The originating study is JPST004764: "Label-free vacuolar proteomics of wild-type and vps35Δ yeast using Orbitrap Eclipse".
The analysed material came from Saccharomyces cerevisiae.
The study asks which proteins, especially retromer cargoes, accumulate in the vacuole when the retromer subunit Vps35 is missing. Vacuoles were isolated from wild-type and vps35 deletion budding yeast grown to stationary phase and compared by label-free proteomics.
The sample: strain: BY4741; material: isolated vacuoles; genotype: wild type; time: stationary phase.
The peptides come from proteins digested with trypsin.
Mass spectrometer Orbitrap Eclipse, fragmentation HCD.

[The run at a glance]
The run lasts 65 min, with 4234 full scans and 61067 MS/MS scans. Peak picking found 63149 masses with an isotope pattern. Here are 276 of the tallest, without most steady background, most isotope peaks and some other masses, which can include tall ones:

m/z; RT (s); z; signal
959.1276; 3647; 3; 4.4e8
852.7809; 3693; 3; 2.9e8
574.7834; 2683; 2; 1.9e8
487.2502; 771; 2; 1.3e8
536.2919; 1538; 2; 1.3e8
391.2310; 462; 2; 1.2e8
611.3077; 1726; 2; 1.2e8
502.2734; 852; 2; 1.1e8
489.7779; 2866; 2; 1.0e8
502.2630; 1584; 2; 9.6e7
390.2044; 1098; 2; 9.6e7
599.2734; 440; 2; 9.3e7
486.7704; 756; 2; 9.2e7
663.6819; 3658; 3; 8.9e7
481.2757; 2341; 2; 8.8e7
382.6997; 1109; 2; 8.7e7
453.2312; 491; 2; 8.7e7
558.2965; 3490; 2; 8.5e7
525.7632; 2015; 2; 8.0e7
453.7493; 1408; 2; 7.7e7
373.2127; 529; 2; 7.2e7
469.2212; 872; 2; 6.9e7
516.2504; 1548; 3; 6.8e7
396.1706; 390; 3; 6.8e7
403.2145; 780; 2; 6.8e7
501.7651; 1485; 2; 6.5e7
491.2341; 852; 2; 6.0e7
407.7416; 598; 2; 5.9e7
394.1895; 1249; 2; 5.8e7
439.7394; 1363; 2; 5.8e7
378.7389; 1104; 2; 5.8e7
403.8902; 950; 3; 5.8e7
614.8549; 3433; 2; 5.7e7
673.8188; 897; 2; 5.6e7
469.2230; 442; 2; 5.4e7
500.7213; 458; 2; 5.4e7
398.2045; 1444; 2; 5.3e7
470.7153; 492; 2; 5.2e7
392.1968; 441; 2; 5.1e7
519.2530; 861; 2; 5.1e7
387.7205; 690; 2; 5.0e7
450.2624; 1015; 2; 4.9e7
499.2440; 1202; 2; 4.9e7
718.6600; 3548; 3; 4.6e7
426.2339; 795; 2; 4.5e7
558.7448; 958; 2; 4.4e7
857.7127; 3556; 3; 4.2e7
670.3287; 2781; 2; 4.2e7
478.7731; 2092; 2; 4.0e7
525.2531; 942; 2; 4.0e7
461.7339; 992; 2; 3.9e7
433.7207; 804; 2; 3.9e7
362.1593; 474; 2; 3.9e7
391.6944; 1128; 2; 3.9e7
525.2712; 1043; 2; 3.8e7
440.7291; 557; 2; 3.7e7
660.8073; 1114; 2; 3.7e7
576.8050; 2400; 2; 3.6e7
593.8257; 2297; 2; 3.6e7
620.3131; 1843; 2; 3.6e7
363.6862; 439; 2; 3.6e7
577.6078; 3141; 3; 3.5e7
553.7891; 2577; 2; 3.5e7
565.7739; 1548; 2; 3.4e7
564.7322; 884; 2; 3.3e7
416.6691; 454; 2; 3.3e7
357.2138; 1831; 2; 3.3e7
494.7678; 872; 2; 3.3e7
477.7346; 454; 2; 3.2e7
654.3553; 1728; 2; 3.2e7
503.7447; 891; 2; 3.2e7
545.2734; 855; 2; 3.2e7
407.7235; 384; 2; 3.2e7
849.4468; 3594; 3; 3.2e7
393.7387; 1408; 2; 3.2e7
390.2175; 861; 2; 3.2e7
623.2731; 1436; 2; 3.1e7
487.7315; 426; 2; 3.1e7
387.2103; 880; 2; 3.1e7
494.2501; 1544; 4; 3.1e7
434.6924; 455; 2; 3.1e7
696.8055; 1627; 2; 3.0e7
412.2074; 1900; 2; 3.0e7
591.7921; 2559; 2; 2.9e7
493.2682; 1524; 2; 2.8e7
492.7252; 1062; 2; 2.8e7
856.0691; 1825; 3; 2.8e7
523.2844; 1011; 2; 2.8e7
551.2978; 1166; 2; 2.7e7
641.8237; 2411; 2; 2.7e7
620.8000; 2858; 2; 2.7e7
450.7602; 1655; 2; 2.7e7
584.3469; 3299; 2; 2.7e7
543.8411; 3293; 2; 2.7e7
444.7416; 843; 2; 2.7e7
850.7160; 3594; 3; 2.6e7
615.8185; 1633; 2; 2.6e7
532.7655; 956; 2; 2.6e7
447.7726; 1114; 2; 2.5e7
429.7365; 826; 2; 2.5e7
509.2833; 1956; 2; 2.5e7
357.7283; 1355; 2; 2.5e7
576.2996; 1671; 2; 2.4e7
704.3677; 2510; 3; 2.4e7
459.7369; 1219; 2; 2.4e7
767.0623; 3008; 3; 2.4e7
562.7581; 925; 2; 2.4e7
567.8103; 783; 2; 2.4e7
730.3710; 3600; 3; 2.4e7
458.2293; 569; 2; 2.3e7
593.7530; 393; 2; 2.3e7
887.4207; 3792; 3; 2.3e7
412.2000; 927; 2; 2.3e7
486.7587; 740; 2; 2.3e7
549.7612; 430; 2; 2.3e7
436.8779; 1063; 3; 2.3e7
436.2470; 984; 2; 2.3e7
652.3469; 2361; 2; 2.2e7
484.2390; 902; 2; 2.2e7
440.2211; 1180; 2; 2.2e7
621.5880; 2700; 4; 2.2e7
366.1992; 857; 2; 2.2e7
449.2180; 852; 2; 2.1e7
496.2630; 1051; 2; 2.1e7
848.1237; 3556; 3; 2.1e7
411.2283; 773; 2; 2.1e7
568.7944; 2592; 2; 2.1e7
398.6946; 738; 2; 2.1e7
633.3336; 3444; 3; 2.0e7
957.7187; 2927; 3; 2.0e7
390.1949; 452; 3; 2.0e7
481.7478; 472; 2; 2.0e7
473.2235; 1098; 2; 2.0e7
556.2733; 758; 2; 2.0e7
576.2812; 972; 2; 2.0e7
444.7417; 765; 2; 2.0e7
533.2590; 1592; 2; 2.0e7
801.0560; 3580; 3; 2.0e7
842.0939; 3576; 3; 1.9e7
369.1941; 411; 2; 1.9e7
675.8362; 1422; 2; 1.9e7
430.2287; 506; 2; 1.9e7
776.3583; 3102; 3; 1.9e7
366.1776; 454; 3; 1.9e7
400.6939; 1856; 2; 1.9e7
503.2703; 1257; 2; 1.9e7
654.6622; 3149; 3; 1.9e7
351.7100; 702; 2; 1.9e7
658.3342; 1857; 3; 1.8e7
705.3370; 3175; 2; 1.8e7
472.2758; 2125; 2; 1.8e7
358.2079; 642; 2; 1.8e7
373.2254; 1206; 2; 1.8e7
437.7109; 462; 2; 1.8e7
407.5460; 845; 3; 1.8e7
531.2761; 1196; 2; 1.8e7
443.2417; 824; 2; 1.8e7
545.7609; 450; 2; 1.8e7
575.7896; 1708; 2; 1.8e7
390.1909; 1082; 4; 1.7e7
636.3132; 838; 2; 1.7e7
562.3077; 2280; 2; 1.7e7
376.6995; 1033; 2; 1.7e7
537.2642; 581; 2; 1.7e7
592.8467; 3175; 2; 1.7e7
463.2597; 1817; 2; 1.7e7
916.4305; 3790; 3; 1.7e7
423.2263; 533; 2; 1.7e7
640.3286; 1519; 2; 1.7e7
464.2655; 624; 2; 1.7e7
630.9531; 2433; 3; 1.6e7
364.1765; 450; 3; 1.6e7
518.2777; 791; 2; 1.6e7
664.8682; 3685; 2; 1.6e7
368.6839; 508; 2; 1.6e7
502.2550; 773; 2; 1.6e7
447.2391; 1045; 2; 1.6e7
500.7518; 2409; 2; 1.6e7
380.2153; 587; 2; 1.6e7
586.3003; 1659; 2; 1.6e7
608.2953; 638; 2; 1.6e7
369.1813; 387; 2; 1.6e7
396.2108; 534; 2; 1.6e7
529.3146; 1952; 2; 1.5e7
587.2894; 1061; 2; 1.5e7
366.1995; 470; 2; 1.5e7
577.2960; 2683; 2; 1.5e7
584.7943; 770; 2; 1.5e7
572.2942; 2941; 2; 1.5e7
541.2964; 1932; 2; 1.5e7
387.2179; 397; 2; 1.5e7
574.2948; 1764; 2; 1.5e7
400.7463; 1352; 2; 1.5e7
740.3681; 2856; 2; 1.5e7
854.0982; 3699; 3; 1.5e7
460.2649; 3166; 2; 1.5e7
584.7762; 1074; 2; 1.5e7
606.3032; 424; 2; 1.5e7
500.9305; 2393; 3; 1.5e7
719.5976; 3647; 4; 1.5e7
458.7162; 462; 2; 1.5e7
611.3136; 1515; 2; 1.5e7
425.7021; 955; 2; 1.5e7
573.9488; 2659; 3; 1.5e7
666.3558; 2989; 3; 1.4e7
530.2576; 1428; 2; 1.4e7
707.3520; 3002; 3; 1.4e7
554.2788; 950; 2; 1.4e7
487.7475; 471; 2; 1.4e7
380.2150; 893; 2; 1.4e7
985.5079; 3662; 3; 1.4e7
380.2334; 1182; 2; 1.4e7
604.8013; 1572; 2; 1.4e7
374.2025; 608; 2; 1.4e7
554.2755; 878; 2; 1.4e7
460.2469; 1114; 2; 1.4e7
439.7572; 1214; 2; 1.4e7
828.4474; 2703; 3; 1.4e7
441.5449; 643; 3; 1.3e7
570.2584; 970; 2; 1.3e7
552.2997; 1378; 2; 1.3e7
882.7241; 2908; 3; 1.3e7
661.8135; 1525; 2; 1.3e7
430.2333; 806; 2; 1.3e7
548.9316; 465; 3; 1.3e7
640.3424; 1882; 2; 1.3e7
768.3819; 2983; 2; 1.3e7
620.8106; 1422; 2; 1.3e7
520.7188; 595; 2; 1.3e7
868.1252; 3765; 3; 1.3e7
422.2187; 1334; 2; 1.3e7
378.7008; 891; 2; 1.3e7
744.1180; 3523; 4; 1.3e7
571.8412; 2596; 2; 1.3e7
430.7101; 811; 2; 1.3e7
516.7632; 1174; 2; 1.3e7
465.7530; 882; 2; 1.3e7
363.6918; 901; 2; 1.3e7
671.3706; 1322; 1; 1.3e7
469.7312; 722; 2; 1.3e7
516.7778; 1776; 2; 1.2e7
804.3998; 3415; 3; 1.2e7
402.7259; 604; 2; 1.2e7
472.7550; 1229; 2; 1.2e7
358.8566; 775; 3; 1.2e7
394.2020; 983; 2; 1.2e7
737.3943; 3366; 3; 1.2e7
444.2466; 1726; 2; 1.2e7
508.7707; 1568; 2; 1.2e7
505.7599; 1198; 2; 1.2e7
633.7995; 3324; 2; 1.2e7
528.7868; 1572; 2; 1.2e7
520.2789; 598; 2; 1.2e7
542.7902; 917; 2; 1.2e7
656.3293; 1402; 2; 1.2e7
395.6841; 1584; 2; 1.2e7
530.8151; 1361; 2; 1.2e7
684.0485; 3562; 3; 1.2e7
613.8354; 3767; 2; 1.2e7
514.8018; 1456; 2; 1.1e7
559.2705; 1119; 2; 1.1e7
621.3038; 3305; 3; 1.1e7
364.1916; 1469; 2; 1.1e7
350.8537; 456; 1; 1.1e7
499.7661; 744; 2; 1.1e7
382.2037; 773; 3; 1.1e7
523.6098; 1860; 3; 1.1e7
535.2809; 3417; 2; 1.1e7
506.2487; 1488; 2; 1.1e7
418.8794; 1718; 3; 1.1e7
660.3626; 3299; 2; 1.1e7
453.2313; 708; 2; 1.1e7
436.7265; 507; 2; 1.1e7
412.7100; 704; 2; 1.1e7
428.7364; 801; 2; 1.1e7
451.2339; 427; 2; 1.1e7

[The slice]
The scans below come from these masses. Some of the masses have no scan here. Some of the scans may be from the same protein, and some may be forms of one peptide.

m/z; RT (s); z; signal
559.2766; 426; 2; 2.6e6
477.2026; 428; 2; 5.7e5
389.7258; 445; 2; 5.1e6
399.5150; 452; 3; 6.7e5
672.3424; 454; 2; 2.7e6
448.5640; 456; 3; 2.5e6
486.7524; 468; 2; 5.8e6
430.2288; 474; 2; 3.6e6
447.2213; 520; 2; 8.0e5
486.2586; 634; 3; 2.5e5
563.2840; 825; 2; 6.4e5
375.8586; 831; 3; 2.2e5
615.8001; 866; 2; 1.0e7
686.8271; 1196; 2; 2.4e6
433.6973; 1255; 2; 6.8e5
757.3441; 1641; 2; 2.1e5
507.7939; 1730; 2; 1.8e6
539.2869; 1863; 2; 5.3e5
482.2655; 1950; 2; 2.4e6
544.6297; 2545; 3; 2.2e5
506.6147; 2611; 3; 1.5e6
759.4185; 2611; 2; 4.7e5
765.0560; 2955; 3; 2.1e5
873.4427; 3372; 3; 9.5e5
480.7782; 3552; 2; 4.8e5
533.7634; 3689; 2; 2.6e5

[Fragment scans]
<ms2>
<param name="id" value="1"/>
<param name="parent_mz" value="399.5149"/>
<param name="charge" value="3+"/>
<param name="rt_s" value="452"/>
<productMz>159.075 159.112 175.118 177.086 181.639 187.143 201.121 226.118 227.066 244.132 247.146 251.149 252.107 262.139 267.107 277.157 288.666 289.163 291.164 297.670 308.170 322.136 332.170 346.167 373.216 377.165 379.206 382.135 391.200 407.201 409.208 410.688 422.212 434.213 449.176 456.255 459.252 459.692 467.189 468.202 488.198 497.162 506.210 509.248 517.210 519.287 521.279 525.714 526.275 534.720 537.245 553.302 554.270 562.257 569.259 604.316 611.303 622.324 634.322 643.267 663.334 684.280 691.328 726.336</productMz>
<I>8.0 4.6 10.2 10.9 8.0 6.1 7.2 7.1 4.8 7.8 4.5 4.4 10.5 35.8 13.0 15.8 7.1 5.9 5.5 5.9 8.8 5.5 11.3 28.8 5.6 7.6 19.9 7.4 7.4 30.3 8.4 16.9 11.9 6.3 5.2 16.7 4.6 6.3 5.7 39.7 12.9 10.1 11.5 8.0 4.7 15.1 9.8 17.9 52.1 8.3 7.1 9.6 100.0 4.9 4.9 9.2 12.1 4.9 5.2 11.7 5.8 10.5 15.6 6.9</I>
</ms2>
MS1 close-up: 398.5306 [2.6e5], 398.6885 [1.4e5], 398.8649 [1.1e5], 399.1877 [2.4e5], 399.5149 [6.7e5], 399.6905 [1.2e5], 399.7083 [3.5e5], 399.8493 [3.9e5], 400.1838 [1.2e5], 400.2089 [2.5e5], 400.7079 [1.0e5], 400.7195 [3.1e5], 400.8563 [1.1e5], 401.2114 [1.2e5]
Identified fragments:
- y_2, 262.14
- y_3, 377.17
- y_4, 506.21
- y_5, 643.27
- y_5++, 322.14
- b_3, 407.20
- b_4, 554.27
- b_5, 691.33
- b_5++, 346.17
- b_6++, 410.69
- b_7++, 468.20
- b_8++, 525.71
- y_4-H2O, 488.20
- b_4-NH3, 537.25
- b_7-NH3++, 459.69
- a_3, 379.21
- a_4, 526.28
- a_5, 663.33
- int(HE), 267.11
- int(HED), 382.14
- int(HEDD), 497.16
Suggested sequence: RSYFHEDDK
Conf.: near certain, 99%
Source protein: Triosephosphate isomerase (TPI1, P00942)

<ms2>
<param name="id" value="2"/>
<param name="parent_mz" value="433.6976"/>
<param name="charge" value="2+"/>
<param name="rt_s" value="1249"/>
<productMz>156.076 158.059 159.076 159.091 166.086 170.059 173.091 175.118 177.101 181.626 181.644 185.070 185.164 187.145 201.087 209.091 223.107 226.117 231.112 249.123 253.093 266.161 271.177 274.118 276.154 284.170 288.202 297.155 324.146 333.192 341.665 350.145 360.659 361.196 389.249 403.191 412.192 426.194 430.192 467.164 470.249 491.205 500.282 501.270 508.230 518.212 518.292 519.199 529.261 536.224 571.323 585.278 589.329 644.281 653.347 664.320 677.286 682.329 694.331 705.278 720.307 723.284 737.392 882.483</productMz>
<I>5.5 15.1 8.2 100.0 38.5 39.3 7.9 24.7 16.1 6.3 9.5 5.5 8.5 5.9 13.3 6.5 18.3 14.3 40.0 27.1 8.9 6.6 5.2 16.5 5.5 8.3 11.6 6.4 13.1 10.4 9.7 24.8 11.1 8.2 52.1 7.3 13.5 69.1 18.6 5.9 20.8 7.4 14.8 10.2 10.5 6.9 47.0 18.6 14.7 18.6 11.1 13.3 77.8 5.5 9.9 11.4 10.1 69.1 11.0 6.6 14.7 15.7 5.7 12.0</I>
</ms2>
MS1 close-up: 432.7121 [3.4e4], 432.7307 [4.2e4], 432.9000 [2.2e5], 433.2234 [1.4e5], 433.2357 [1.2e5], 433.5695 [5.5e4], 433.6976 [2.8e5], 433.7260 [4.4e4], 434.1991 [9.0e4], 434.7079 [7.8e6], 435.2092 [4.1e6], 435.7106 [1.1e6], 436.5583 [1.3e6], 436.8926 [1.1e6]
Identified fragments:
- y_1, 166.09
- y_2, 223.11
- b_4, 430.19
- b_5, 529.26
- b_6, 644.28
- b_2-H2O, 226.12
- b_3-H2O, 297.16
Suggested sequence: DKADVDGF
Conf.: likely, 75%
Source protein: Triosephosphate isomerase (TPI1, P00942), if the peptide is right

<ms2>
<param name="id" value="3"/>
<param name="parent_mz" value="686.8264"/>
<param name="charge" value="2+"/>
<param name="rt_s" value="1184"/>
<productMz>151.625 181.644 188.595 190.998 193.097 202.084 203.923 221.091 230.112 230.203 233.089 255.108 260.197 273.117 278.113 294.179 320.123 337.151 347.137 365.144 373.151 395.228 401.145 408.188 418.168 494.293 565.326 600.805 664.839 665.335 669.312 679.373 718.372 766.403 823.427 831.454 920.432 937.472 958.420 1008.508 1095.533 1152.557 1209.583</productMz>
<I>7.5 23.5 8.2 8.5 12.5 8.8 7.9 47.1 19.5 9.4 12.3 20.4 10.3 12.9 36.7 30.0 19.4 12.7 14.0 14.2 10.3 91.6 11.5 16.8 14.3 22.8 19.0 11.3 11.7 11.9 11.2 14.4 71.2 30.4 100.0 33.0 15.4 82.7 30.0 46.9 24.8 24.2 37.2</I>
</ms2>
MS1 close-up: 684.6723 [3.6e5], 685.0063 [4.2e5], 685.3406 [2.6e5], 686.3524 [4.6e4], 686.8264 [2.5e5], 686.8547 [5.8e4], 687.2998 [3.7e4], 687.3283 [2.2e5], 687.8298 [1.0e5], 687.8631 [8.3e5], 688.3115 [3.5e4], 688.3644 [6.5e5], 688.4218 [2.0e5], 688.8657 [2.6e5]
Identified fragments:
- y_2, 294.18
- y_3, 395.23
- y_4, 494.29
- y_5, 565.33
- y_6, 679.37
- y_7, 766.40
- y_8, 823.43
- y_9, 937.47
- y_10, 1008.51
- y_11, 1095.53
- y_12, 1152.56
- y_13, 1209.58
- b_2, 221.09
- b_3, 278.11
- b_4, 365.14
- y_9-NH3, 920.43
- b_4-H2O, 347.14
- b_5-H2O, 418.17
- a_2, 193.10
- a_4, 337.15
- int(SAN-H2O), 255.11
- int(SAN), 273.12
Suggested sequence: YGGSANGSNAVTFK
Conf.: near certain, 99%
Source protein: Triosephosphate isomerase (TPI1, P00942)

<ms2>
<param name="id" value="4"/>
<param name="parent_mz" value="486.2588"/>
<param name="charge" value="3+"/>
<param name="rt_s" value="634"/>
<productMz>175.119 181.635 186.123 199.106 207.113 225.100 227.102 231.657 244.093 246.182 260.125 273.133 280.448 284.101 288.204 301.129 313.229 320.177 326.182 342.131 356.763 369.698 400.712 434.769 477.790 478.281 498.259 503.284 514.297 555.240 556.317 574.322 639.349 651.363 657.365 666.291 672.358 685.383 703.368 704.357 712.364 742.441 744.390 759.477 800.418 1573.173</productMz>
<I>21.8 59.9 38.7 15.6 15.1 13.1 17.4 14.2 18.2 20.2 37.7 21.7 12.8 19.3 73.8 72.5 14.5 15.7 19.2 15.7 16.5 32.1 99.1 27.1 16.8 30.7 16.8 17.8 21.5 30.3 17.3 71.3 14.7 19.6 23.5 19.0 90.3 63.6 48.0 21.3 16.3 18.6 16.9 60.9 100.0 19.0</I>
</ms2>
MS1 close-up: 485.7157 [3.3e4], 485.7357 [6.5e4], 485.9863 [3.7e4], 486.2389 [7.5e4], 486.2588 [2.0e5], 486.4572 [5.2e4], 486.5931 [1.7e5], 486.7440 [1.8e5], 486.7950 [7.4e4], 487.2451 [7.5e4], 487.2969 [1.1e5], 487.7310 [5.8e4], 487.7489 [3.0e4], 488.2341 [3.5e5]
Identified fragments:
- y_2, 246.18
- y_4, 503.28
- y_5, 574.32
- y_6, 703.37
- y_7, 800.42
- y_7++, 400.71
- b_5, 556.32
- b_6, 657.37
- b_6-H2O, 639.35
- b_6-H2O++, 320.18
- int(PEAEQ), 555.24
Suggested sequence: LKNEATPEAEQVK
Conf.: near certain, 99%
Source protein: Protein ZEO1 (ZEO1, Q08245)

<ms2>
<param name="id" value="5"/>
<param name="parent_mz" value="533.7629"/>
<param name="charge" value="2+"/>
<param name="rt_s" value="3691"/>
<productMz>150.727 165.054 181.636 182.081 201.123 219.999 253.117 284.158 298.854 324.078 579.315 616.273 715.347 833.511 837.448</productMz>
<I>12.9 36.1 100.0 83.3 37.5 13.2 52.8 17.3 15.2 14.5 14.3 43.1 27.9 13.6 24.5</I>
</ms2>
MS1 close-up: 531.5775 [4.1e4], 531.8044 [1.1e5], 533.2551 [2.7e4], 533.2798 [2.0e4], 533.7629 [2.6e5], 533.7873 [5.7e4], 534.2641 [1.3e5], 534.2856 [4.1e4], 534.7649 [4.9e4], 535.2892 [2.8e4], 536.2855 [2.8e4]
Identified fragments:
- y_1, 182.08
- y_2, 253.12
- b_5, 616.27
- b_6, 715.35
Suggested sequence: DWTNVVVAY
Conf.: near certain, 99%
Source protein: Triosephosphate isomerase (TPI1, P00942)

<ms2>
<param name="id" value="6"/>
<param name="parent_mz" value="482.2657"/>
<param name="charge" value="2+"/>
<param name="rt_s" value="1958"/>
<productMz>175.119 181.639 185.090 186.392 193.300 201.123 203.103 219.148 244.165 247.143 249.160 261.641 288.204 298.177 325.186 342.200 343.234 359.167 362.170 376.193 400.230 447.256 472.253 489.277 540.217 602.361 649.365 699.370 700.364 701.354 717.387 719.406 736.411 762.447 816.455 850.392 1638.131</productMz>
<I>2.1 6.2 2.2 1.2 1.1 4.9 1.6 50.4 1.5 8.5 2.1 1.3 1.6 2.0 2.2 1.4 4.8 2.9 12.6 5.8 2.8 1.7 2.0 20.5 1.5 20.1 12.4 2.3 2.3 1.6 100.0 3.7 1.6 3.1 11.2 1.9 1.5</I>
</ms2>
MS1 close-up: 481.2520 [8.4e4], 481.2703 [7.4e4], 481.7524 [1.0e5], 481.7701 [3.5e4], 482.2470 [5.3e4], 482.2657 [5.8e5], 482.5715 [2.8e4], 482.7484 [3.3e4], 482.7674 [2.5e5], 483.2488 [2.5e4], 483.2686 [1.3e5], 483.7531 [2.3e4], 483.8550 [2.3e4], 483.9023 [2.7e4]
Identified fragments:
- y_1, 175.12
- y_3, 376.19
- y_4, 489.28
- y_5, 602.36
- y_6, 717.39
- y_7, 816.46
- b_2, 247.14
- b_3, 362.17
- y_3-NH3, 359.17
- y_4-NH3, 472.25
- y_6-H2O, 699.37
- y_6-NH3, 700.36
- a_2, 219.15
- int(DII), 342.20
Suggested sequence: FVDIINSR
Conf.: near certain, 99%
Source protein: Triosephosphate isomerase (TPI1, P00942)

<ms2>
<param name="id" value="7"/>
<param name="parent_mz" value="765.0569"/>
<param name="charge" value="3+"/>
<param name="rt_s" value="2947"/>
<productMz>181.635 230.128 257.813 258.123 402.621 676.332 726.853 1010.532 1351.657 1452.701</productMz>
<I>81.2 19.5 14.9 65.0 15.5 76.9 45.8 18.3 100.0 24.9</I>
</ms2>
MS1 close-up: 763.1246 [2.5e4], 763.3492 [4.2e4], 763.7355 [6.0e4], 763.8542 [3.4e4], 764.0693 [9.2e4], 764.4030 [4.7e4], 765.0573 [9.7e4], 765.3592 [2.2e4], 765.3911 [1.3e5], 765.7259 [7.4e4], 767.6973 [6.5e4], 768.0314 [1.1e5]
Identified fragments:
- y_9, 1010.53
- y_12, 1351.66
- y_12++, 676.33
- y_13, 1452.70
- y_13++, 726.85
- b_2, 258.12
- a_2, 230.13
Suggested sequence: WAIGTGLAATPEDAQDIHASIR
Conf.: toss-up, 60%
Source protein: Triosephosphate isomerase (TPI1, P00942), if the peptide is right

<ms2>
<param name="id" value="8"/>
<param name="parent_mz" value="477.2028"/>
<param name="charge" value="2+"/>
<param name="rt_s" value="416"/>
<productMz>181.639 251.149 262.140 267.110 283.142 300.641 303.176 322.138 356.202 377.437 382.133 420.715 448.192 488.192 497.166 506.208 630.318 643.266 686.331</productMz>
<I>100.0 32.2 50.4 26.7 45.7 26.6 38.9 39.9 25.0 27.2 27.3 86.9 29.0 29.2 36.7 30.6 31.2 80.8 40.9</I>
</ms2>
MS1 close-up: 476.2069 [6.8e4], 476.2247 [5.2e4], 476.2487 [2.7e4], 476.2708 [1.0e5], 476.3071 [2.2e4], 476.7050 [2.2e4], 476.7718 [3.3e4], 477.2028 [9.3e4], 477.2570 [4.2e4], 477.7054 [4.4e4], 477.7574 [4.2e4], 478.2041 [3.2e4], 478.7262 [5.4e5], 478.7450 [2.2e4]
Against scan 1, this peptide measures about 243.13 Da lighter. Shared peaks include scan 1's y_2, y_4, y_5 and y_5++. Shifted by that mass: that scan's b_5 to 448.19 (b_3 here).
Identified fragments:
- y_2, 262.14
- y_4, 506.21
- y_5, 643.27
- y_5++, 322.14
- b_3, 448.19
- y_4-H2O, 488.19
- a_2, 283.14
- int(HED), 382.13
Suggested sequence: YFHEDDK
Conf.: very likely, 90%
Source protein: Triosephosphate isomerase (TPI1, P00942)

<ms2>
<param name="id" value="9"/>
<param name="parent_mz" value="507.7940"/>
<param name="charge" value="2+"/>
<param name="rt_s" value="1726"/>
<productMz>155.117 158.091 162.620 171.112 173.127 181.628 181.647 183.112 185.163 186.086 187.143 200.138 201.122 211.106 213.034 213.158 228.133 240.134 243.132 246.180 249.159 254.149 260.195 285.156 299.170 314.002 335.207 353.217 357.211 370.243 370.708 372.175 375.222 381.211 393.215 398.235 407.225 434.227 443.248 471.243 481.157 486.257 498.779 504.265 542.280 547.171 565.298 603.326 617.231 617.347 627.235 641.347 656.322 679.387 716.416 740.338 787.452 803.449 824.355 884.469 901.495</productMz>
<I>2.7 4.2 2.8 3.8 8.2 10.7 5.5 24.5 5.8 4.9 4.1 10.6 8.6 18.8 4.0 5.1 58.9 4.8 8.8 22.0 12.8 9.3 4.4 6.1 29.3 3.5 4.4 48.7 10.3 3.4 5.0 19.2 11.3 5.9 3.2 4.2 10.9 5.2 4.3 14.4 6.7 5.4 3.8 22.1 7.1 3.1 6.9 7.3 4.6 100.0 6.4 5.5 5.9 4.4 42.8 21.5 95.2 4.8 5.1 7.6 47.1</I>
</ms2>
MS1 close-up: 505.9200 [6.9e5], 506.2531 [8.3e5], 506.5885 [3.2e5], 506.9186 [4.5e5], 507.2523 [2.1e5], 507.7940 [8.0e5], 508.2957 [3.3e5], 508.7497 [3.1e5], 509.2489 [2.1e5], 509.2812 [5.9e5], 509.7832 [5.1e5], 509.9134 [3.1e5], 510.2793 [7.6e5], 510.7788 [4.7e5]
Identified fragments:
- y_2, 246.18
- y_3, 375.22
- y_4, 504.27
- y_5, 617.35
- y_6, 716.42
- y_7, 787.45
- y_8, 901.50
- b_2, 228.13
- b_3, 299.17
- b_4, 398.24
- y_3-H2O, 357.21
- y_4-H2O, 486.26
- y_8-NH3, 884.47
- b_2-NH3, 211.11
- b_4-NH3, 381.21
- a_2, 200.14
- a_4, 370.24
- int(NA-CO), 158.09
- int(AV), 171.11
- int(VL-CO), 185.16
- int(NA), 186.09
- int(VL), 213.16
- int(LE), 243.13
- int(NAV), 285.16
- int(LEE), 372.18
- int(VLEE), 471.24
Suggested sequence: LNAVLEEVK
Conf.: near certain, 99%
Source protein: Triosephosphate isomerase (TPI1, P00942)

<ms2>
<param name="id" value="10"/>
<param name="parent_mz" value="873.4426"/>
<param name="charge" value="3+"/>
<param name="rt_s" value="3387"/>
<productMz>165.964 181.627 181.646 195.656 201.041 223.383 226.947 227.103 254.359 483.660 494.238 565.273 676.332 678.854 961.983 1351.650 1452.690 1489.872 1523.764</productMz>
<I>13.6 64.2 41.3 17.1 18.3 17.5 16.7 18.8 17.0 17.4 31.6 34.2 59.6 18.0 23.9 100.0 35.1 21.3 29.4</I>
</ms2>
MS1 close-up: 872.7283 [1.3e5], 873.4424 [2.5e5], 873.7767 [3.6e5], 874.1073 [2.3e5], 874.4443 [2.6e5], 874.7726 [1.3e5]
Identified fragments:
- y_12, 1351.65
- y_12++, 676.33
- y_13, 1452.69
- y_14, 1523.76
- y_19++, 961.98
- b_2, 227.10
- b_4-H2O, 494.24
- b_5-H2O, 565.27
Suggested sequence: EPVWAIGTGLAATPEDAQDIHASIR
Conf.: toss-up, 60%
Source protein: Triosephosphate isomerase (TPI1, P00942), if the peptide is right

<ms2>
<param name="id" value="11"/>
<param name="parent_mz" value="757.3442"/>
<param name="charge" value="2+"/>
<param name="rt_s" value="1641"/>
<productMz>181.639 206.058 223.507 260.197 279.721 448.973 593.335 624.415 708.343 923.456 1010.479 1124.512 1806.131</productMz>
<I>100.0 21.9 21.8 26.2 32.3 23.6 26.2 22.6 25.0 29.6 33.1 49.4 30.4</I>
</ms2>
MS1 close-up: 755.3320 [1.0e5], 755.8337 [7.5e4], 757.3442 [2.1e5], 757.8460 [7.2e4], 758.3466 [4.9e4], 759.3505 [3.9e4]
Identified fragments:
- y_2, 260.20
- y_5, 593.34
- y_6, 708.34
- y_8, 923.46
- y_9, 1010.48
- y_10, 1124.51
Suggested sequence: LEM(+15.99)NSTNDDFAIK
Conf.: near certain, 99%
Source protein: Probable dipeptidyl peptidase 3 (YOL057W, Q08225)

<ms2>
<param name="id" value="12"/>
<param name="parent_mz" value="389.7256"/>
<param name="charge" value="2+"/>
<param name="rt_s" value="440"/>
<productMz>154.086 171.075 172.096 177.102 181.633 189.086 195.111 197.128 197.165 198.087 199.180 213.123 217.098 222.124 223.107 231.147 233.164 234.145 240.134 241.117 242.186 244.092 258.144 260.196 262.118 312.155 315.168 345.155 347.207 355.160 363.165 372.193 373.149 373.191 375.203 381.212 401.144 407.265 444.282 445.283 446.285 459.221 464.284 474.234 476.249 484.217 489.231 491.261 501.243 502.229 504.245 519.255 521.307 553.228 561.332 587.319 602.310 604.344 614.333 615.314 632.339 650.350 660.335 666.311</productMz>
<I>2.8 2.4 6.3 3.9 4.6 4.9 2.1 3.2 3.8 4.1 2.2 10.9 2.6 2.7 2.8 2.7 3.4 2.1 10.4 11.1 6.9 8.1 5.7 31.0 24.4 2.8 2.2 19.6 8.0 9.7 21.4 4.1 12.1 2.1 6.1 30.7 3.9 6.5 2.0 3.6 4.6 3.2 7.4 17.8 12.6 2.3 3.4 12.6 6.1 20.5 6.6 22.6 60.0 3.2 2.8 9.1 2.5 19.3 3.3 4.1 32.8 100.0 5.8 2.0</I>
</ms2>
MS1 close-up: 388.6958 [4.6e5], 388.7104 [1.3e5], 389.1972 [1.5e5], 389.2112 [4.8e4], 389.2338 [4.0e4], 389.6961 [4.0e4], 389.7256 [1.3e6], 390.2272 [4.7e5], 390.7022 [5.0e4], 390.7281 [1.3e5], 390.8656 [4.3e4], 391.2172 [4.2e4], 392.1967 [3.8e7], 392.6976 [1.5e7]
Identified fragments:
- y_2, 260.20
- y_3, 407.27
- y_4, 464.28
- y_5, 521.31
- y_6, 650.35
- b_2, 258.14
- b_3, 315.17
- b_5, 519.26
- b_6, 632.34
- y_2-H2O, 242.19
- b_2-H2O, 240.13
- b_2-NH3, 241.12
- b_4-NH3, 355.16
- b_5-H2O, 501.24
- b_5-NH3, 502.23
- b_6-H2O, 614.33
- b_6-NH3, 615.31
- a_5, 491.26
- a_6, 604.34
- precursor-NH3++, 381.21
- int(EGG), 244.09
- int(GGF), 262.12
- int(GGFL), 375.20
Suggested sequence: KEGGFLK
Conf.: near certain, 99%
Source protein: Protein ZEO1 (ZEO1, Q08245)

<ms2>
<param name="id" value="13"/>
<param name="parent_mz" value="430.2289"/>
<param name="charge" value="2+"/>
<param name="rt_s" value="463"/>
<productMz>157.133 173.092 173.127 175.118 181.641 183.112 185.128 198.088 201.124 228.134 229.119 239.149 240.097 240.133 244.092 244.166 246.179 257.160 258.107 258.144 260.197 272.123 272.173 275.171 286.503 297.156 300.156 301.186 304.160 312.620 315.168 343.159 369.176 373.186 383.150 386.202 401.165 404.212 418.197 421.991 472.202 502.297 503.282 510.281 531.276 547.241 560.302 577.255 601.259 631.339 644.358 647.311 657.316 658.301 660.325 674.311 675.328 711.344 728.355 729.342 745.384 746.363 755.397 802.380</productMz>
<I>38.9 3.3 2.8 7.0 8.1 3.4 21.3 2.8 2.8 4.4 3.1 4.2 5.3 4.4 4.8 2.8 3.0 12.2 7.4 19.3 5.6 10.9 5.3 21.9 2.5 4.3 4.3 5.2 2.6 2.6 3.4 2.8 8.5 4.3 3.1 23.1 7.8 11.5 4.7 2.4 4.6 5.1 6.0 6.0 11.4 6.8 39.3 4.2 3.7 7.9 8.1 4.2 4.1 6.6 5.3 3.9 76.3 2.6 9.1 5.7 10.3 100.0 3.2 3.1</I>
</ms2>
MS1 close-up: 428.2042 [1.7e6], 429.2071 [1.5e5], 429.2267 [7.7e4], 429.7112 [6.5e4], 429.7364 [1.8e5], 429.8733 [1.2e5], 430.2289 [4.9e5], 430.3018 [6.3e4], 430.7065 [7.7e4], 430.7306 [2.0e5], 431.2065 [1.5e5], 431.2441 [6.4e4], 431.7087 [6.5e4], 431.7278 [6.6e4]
Identified fragments:
- y_2, 275.17
- y_3, 404.21
- y_4, 503.28
- y_5, 560.30
- y_6, 675.33
- y_7, 746.36
- b_2, 185.13
- b_3, 300.16
- y_2-H2O, 257.16
- y_2-NH3, 258.14
- y_3-H2O, 386.20
- y_6-H2O, 657.32
- y_6-NH3, 658.30
- y_7-H2O, 728.36
- y_7-NH3, 729.34
- a_2, 157.13
- int(VE-CO), 201.12
- int(VE), 229.12
- int(EQ-H2O), 240.10
- int(ADG), 244.09
- int(EQ), 258.11
- int(DGV), 272.12
- int(ADGV), 343.16
- int(DGVE), 401.17
Suggested sequence: IADGVEQK
Conf.: near certain, 99%
Source protein: Protein ZEO1 (ZEO1, Q08245)

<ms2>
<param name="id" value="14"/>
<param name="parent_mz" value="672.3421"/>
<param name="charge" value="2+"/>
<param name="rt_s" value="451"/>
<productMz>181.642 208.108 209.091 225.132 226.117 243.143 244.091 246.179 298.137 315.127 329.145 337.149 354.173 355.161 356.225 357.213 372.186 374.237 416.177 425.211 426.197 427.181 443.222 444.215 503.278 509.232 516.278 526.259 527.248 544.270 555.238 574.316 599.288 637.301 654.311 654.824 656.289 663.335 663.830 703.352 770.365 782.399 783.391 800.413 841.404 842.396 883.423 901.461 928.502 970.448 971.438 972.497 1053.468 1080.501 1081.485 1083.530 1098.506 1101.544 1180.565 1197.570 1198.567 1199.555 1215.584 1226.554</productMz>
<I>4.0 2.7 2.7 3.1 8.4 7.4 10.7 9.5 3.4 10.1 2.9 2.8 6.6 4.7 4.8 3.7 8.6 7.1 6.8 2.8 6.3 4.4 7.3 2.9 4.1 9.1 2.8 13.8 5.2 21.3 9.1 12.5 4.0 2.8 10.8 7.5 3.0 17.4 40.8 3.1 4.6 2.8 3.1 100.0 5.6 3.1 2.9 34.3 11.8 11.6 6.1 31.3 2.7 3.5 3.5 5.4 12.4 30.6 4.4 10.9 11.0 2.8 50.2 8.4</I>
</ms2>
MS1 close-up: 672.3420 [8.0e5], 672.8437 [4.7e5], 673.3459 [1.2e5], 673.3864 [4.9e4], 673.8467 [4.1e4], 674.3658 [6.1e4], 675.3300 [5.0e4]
Compared with scan 4, this peptide measures about 113.08 Da lighter. Shared peaks include scan 4's y_2, y_4, y_5, y_6 and y_7. Moved by the same mass: that scan's b_5 to 443.22 (b_4 here), b_6 to 544.27 (b_5 here).
Identified fragments:
- y_2, 246.18
- y_3, 374.24
- y_4, 503.28
- y_5, 574.32
- y_6, 703.35
- y_7, 800.41
- y_8, 901.46
- y_9, 972.50
- y_10, 1101.54
- y_11, 1215.58
- b_2, 243.14
- b_3, 372.19
- b_4, 443.22
- b_5, 544.27
- b_7, 770.37
- b_8, 841.40
- b_9, 970.45
- b_10, 1098.51
- b_11, 1197.57
- b_11++, 599.29
- y_3-H2O, 356.23
- y_3-NH3, 357.21
- y_7-H2O, 782.40
- y_7-NH3, 783.39
- y_10-H2O, 1083.53
- y_11-NH3, 1198.57
- b_2-H2O, 225.13
- b_2-NH3, 226.12
- b_3-H2O, 354.17
- b_3-NH3, 355.16
- b_4-H2O, 425.21
- b_4-NH3, 426.20
- b_5-H2O, 526.26
- b_5-NH3, 527.25
- b_10-H2O, 1080.50
- b_10-NH3, 1081.49
- a_5, 516.28
- precursor-H2O++, 663.34
- precursor-NH3++, 663.83
- int(NE), 244.09
- int(PEA), 298.14
- int(NEA), 315.13
- int(AEQ), 329.15
- int(NEAT), 416.18
- int(PEAE), 427.18
- int(PEAEQ), 555.24
- int(PEAEQV), 654.31
Suggested sequence: KNEATPEAEQVK
Conf.: near certain, 99%
Source protein: Protein ZEO1 (ZEO1, Q08245)

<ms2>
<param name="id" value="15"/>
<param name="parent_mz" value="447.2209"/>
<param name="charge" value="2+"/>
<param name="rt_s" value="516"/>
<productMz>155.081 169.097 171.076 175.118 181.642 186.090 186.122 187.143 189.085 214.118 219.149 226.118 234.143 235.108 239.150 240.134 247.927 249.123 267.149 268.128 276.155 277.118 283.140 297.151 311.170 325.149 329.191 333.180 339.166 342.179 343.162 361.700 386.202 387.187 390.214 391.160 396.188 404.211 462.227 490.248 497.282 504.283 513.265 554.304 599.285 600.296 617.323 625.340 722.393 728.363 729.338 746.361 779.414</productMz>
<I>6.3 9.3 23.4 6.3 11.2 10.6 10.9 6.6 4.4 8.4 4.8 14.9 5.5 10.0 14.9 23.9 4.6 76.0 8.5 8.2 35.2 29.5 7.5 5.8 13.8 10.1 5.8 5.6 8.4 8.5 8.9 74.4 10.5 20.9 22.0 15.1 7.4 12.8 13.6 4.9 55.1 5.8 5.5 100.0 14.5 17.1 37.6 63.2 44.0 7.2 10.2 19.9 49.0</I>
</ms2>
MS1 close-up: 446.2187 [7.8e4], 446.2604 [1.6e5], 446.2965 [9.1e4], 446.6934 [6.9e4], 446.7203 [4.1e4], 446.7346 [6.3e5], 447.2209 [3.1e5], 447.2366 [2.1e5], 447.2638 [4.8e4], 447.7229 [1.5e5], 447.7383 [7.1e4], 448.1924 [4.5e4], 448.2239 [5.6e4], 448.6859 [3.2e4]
Identified fragments:
- y_2, 276.16
- y_3, 404.21
- y_5, 617.32
- y_6, 746.36
- b_2, 277.12
- b_3, 391.16
- y_3-H2O, 386.20
- y_3-NH3, 387.19
- y_5-NH3, 600.30
- y_6-NH3, 729.34
- b_6-H2O, 728.36
- a_2, 249.12
- int(ENV-H2O), 325.15
- int(NVQ), 342.18
- int(ENV), 343.16
Suggested sequence: FENVQKE
Conf.: very likely, 95%
Source protein: ATPase-stabilizing factor 15 kDa protein (STF2, P16965)

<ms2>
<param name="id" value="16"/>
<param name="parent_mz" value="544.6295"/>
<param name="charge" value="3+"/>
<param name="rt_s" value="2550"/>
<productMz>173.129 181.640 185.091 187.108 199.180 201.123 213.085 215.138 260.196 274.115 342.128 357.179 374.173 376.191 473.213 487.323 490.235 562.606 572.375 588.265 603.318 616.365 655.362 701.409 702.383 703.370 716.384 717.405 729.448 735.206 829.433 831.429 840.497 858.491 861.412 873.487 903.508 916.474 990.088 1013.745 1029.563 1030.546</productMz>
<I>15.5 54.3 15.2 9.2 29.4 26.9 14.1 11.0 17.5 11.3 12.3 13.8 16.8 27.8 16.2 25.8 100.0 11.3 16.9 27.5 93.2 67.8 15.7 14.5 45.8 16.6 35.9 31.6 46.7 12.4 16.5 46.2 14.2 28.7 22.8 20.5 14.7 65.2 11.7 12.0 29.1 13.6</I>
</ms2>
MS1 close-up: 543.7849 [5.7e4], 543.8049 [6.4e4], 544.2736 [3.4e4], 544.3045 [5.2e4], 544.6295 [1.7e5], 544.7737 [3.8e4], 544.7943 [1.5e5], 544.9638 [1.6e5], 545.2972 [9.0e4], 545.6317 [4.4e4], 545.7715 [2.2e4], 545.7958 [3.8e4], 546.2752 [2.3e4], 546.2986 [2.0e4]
Identified fragments:
- y_3, 376.19
- y_4, 490.24
- y_5, 603.32
- y_7, 831.43
- y_12++, 716.38
- b_2, 201.12
- b_6, 702.38
- b_8, 916.47
- b_9, 1029.56
- y_4-NH3, 473.21
- a_2, 173.13
- int(PEF), 374.17
- int(PEFVD), 588.27
Suggested sequence: SLKPEFVDIINSRN
Conf.: near certain, 99%
Source protein: Triosephosphate isomerase (TPI1, P00942)

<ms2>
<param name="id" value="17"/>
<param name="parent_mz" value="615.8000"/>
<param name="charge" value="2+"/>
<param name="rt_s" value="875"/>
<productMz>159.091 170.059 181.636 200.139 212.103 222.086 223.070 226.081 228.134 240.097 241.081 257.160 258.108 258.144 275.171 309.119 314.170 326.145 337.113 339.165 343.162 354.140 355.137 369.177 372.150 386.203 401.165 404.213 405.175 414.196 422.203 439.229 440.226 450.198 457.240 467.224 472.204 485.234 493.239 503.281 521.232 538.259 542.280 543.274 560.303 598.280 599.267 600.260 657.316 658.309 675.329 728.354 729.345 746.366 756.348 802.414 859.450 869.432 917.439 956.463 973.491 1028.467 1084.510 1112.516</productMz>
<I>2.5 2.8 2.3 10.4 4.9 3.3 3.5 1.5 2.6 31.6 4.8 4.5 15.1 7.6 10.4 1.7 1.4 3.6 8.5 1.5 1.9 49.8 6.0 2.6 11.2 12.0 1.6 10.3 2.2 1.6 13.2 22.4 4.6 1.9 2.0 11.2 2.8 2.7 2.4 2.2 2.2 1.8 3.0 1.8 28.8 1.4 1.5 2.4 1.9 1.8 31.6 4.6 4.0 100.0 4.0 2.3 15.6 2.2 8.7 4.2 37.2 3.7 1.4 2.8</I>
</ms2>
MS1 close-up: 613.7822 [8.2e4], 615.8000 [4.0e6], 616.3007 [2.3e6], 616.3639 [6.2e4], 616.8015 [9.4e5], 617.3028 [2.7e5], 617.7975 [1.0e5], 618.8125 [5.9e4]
Compared with scan 13, the neutral mass is about 371.14 Da heavier. The peaks in common include that scan's y_2, y_3, y_4, y_5, y_6 and y_7.
Identified fragments:
- y_2, 275.17
- y_3, 404.21
- y_4, 503.28
- y_5, 560.30
- y_6, 675.33
- y_7, 746.37
- y_8, 859.45
- y_9, 973.49
- b_2, 258.11
- b_3, 372.15
- b_4, 485.23
- y_2-H2O, 257.16
- y_2-NH3, 258.14
- y_3-H2O, 386.20
- y_5-NH3, 543.27
- y_6-H2O, 657.32
- y_6-NH3, 658.31
- y_7-H2O, 728.35
- y_7-NH3, 729.35
- y_9-NH3, 956.46
- b_2-H2O, 240.10
- b_2-NH3, 241.08
- b_3-H2O, 354.14
- b_4-H2O, 467.22
- b_5-H2O, 538.26
- a_4, 457.24
- int(NI-CO), 200.14
- int(NI), 228.13
- int(ADGV), 343.16
- int(DGVE), 401.17
- int(NIAD), 414.20
Suggested sequence: EQNIADGVEQK
Conf.: near certain, 99%
Source protein: Protein ZEO1 (ZEO1, Q08245)

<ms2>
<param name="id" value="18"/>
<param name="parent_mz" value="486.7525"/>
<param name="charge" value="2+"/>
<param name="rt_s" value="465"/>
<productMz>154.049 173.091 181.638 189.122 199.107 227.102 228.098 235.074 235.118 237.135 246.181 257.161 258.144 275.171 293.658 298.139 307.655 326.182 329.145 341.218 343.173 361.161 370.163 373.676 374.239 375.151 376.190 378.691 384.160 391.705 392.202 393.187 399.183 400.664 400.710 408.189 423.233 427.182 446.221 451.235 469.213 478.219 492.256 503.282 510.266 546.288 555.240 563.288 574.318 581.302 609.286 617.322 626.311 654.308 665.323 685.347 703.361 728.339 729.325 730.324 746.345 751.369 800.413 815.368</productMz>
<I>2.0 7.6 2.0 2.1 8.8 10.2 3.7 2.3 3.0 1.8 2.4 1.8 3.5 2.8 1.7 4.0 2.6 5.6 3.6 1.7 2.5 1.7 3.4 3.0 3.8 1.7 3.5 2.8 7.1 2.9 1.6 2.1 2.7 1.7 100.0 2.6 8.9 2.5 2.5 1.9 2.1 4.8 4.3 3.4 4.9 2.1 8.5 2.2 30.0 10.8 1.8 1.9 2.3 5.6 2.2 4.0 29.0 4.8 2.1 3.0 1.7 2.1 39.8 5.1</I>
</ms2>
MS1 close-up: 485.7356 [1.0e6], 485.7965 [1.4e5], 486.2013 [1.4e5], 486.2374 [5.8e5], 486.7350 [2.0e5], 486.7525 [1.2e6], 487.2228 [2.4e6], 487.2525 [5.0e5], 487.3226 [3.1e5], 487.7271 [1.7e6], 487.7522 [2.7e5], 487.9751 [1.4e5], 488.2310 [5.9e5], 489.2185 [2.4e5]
Against scan 14, this peptide measures about 371.18 Da lighter. The peaks in common include scan 14's y_2, y_3, y_4, y_5, y_6 and y_7. Shifted by that mass: scan 14's b_5 to 173.09 (b_2 here), b_7 to 399.18 (b_4 here).
Identified fragments:
- y_2, 246.18
- y_3, 374.24
- y_4, 503.28
- y_5, 574.32
- y_6, 703.36
- y_7, 800.41
- y_7++, 400.71
- y_8++, 451.24
- b_2, 173.09
- b_4, 399.18
- y_6-H2O, 685.35
- y_7-H2O++, 391.71
- int(TP), 199.11
- int(PE), 227.10
- int(PEA), 298.14
- int(AEQ), 329.15
- int(PEAE), 427.18
- int(PEAEQ), 555.24
- int(PEAEQV), 654.31
Suggested sequence: ATPEAEQVK
Conf.: near certain, 99%
Source protein: Protein ZEO1 (ZEO1, Q08245)

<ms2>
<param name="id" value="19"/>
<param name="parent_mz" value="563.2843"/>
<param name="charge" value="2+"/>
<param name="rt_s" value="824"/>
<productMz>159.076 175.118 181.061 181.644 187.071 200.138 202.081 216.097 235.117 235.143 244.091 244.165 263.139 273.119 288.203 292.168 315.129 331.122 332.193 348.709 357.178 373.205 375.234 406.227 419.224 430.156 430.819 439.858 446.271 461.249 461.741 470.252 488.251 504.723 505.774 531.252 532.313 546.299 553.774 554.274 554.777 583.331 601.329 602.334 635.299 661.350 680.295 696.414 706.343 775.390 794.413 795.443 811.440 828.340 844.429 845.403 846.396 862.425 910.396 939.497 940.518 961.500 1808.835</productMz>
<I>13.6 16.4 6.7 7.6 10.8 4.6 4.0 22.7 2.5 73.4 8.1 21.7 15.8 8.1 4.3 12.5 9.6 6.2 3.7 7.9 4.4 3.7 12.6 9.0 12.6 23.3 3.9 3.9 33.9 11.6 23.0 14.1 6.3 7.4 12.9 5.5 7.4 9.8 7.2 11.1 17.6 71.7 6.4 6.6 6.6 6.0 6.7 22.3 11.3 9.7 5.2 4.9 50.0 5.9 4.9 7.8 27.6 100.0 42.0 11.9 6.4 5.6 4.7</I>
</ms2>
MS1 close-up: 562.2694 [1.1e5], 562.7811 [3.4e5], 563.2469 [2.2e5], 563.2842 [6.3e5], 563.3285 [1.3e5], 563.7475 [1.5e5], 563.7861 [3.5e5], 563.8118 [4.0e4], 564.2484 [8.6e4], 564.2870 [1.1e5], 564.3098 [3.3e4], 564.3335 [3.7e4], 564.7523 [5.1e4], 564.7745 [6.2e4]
Identified fragments:
- y_1, 175.12
- y_2, 288.20
- y_3, 375.23
- y_4, 446.27
- y_5, 583.33
- y_5++, 292.17
- y_6, 696.41
- y_6++, 348.71
- y_7, 811.44
- y_7++, 406.23
- y_8, 939.50
- y_8++, 470.25
- y_9++, 505.77
- b_2, 187.07
- b_3, 315.13
- b_4, 430.16
- b_6, 680.30
- y_7-NH3, 794.41
- y_8-H2O++, 461.25
- y_8-NH3++, 461.74
- a_2, 159.08
- precursor-H2O++, 554.27
- precursor-NH3++, 554.78
- int(QD-CO), 216.10
- int(QD), 244.09
- int(QDI), 357.18
Suggested sequence: DAQDIHASIR
Conf.: near certain, 99%
Source protein: Triosephosphate isomerase (TPI1, P00942)

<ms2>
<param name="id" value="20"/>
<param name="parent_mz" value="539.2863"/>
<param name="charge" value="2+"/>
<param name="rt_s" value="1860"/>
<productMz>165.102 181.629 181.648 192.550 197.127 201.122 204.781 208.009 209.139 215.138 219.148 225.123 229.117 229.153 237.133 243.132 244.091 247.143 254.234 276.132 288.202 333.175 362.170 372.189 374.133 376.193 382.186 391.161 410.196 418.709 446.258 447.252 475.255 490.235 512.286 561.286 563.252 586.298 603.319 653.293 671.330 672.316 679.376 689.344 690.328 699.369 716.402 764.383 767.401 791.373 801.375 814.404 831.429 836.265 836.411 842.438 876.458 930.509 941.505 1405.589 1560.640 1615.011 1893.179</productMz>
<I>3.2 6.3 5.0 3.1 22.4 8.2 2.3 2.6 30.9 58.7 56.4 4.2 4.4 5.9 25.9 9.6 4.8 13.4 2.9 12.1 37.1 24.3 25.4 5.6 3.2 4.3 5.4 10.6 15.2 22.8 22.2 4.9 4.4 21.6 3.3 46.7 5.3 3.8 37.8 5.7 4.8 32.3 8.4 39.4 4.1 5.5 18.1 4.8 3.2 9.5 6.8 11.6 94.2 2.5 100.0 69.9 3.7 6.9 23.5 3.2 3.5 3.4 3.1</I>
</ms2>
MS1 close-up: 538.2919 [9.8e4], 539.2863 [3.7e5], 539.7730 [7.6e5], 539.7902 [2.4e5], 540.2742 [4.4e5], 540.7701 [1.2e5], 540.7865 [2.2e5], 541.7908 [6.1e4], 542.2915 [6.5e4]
Relative to scan 6, this peptide measures about 114.04 Da heavier. Recurring here: scan 6's b_2 and b_3. Shifted by that mass: that scan's y_3 to 490.24 (y_4 here), y_4 to 603.32 (y_5 here), y_5 to 716.40 (y_6 here), y_6 to 831.43 (y_7 here).
Identified fragments:
- y_3, 376.19
- y_4, 490.24
- y_5, 603.32
- y_6, 716.40
- y_7, 831.43
- b_2, 247.14
- b_3, 362.17
- b_4, 475.26
- y_5-NH3, 586.30
- y_6-NH3, 699.37
- y_7-NH3, 814.40
- a_2, 219.15
Suggested sequence: FVDIINSRN
Conf.: near certain, 99%
Source protein: Triosephosphate isomerase (TPI1, P00942)

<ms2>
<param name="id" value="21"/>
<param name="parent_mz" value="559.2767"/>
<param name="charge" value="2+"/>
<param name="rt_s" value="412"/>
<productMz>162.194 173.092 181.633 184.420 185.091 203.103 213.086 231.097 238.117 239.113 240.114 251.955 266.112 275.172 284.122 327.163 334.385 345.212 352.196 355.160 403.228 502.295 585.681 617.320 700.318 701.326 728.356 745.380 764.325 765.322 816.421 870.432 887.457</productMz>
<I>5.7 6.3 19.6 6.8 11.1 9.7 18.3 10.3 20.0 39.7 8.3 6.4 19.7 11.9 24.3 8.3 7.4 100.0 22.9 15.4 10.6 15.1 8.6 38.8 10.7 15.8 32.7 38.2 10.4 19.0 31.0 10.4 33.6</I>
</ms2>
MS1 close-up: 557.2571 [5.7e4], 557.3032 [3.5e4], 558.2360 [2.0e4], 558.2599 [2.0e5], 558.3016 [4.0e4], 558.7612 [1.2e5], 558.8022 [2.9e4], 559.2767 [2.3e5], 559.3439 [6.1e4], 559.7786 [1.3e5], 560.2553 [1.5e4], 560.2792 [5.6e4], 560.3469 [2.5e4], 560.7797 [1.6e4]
Identified fragments:
- y_2, 275.17
- y_3, 403.23
- y_4, 502.30
- y_5, 617.32
- y_6, 745.38
- y_7, 816.42
- y_8, 887.46
- b_2, 231.10
- y_6-NH3, 728.36
- y_8-NH3, 870.43
- b_2-H2O, 213.09
- b_3-H2O, 284.12
- b_4-H2O, 355.16
- a_2, 203.10
- int(TA), 173.09
Suggested sequence: ETAAQDVQQK
Conf.: near certain, 99%
Source protein: Protein ZEO1 (ZEO1, Q08245)

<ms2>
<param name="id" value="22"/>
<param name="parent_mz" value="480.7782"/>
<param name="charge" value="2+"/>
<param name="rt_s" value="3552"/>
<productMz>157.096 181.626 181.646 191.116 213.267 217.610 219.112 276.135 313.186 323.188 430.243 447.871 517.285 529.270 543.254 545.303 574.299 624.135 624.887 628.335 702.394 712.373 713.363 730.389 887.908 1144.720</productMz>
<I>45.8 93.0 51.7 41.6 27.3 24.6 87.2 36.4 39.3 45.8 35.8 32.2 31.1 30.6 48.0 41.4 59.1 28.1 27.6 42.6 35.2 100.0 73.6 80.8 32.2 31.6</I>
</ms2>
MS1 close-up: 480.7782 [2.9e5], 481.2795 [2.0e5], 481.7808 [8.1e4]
Identified fragments:
- b_2, 219.11
- b_5, 517.29
- b_6, 574.30
- b_8, 730.39
- b_8-H2O, 712.37
- b_8-NH3, 713.36
- a_2, 191.12
- a_8, 702.39
- int(GVGV), 313.19
Suggested sequence: FALGQGVGVI
Conf.: likely, 70%
Source protein: Triosephosphate isomerase (TPI1, P00942), if the peptide is right

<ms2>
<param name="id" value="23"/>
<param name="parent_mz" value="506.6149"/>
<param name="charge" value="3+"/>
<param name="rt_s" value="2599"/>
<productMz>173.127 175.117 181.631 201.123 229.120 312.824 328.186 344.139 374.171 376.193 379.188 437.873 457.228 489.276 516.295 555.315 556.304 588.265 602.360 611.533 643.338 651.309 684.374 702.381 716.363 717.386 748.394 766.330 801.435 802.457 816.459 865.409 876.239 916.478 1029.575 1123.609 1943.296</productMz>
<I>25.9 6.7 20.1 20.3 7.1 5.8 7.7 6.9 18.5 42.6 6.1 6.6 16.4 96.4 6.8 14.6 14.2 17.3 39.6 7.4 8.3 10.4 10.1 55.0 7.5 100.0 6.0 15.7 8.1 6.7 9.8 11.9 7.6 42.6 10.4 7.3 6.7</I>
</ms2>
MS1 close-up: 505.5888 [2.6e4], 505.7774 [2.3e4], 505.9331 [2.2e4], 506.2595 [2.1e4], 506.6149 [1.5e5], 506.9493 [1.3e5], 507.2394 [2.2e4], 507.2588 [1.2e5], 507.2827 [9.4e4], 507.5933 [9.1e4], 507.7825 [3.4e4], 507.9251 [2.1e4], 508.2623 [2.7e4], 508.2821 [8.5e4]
Relative to scan 16, the neutral mass is about 114.04 Da lighter. Shared peaks include that scan's b_2, b_6 and b_8. Moved by the same mass: scan 16's y_4 to 376.19 (y_3 here), y_5 to 489.28 (y_4 here), y_7 to 717.39 (y_6 here).
Identified fragments:
- y_1, 175.12
- y_3, 376.19
- y_4, 489.28
- y_5, 602.36
- y_6, 717.39
- y_7, 816.46
- b_2, 201.12
- b_5, 555.32
- b_6, 702.38
- b_8, 916.48
- b_6-H2O, 684.37
- a_2, 173.13
- int(DI), 229.12
- int(VDI), 328.19
- int(PEF), 374.17
- int(PEFVD), 588.27
Suggested sequence: SLKPEFVDIINSR
Conf.: near certain, 99%
Source protein: Triosephosphate isomerase (TPI1, P00942)

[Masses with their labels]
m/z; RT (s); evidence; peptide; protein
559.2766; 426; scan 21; ETAAQDVQQK; ZEO1
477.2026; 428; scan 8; YFHEDDK; TPI1
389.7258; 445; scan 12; KEGGFLK; ZEO1
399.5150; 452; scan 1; RSYFHEDDK; TPI1
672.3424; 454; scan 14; KNEATPEAEQVK; ZEO1
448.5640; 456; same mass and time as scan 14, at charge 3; KNEATPEAEQVK; ZEO1
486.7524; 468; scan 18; ATPEAEQVK; ZEO1
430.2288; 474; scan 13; IADGVEQK; ZEO1
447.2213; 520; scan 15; FENVQKE; STF2
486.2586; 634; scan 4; LKNEATPEAEQVK; ZEO1
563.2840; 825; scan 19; DAQDIHASIR; TPI1
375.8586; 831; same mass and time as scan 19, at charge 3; DAQDIHASIR; TPI1
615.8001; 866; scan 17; EQNIADGVEQK; ZEO1
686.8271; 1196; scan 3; YGGSANGSNAVTFK; TPI1
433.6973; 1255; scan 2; DKADVDGF (uncertain); TPI1, if the peptide is right
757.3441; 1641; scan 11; LEM(+15.99)NSTNDDFAIK; YOL057W
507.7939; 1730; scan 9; LNAVLEEVK; TPI1
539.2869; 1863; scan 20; FVDIINSRN; TPI1
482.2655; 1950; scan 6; FVDIINSR; TPI1
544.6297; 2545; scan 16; SLKPEFVDIINSRN; TPI1
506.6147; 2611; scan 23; SLKPEFVDIINSR; TPI1
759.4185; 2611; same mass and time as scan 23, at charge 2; SLKPEFVDIINSR; TPI1
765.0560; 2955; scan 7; WAIGTGLAATPEDAQDIHASIR (uncertain); TPI1, if the peptide is right
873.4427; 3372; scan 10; EPVWAIGTGLAATPEDAQDIHASIR (uncertain); TPI1, if the peptide is right
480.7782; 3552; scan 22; FALGQGVGVI (uncertain); TPI1, if the peptide is right
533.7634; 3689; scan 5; DWTNVVVAY; TPI1

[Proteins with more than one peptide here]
- Scans 1, 3, 5, 6, 8, 9, 16, 19, 20 and 23: 10 peptides of Triosephosphate isomerase (TPI1, P00942). These scans cover residues 99-107, 147-164, 180-189, 208-221 and 235-248 of its 248 residues. Scans 2, 7, 10 and 22 may belong here too.
- Scans 4, 12, 13, 14, 17, 18 and 21: 7 peptides of Protein ZEO1 (ZEO1, Q08245). These scans cover residues 9-18, 44-56, 59-69 and 96-102 of its 113 residues.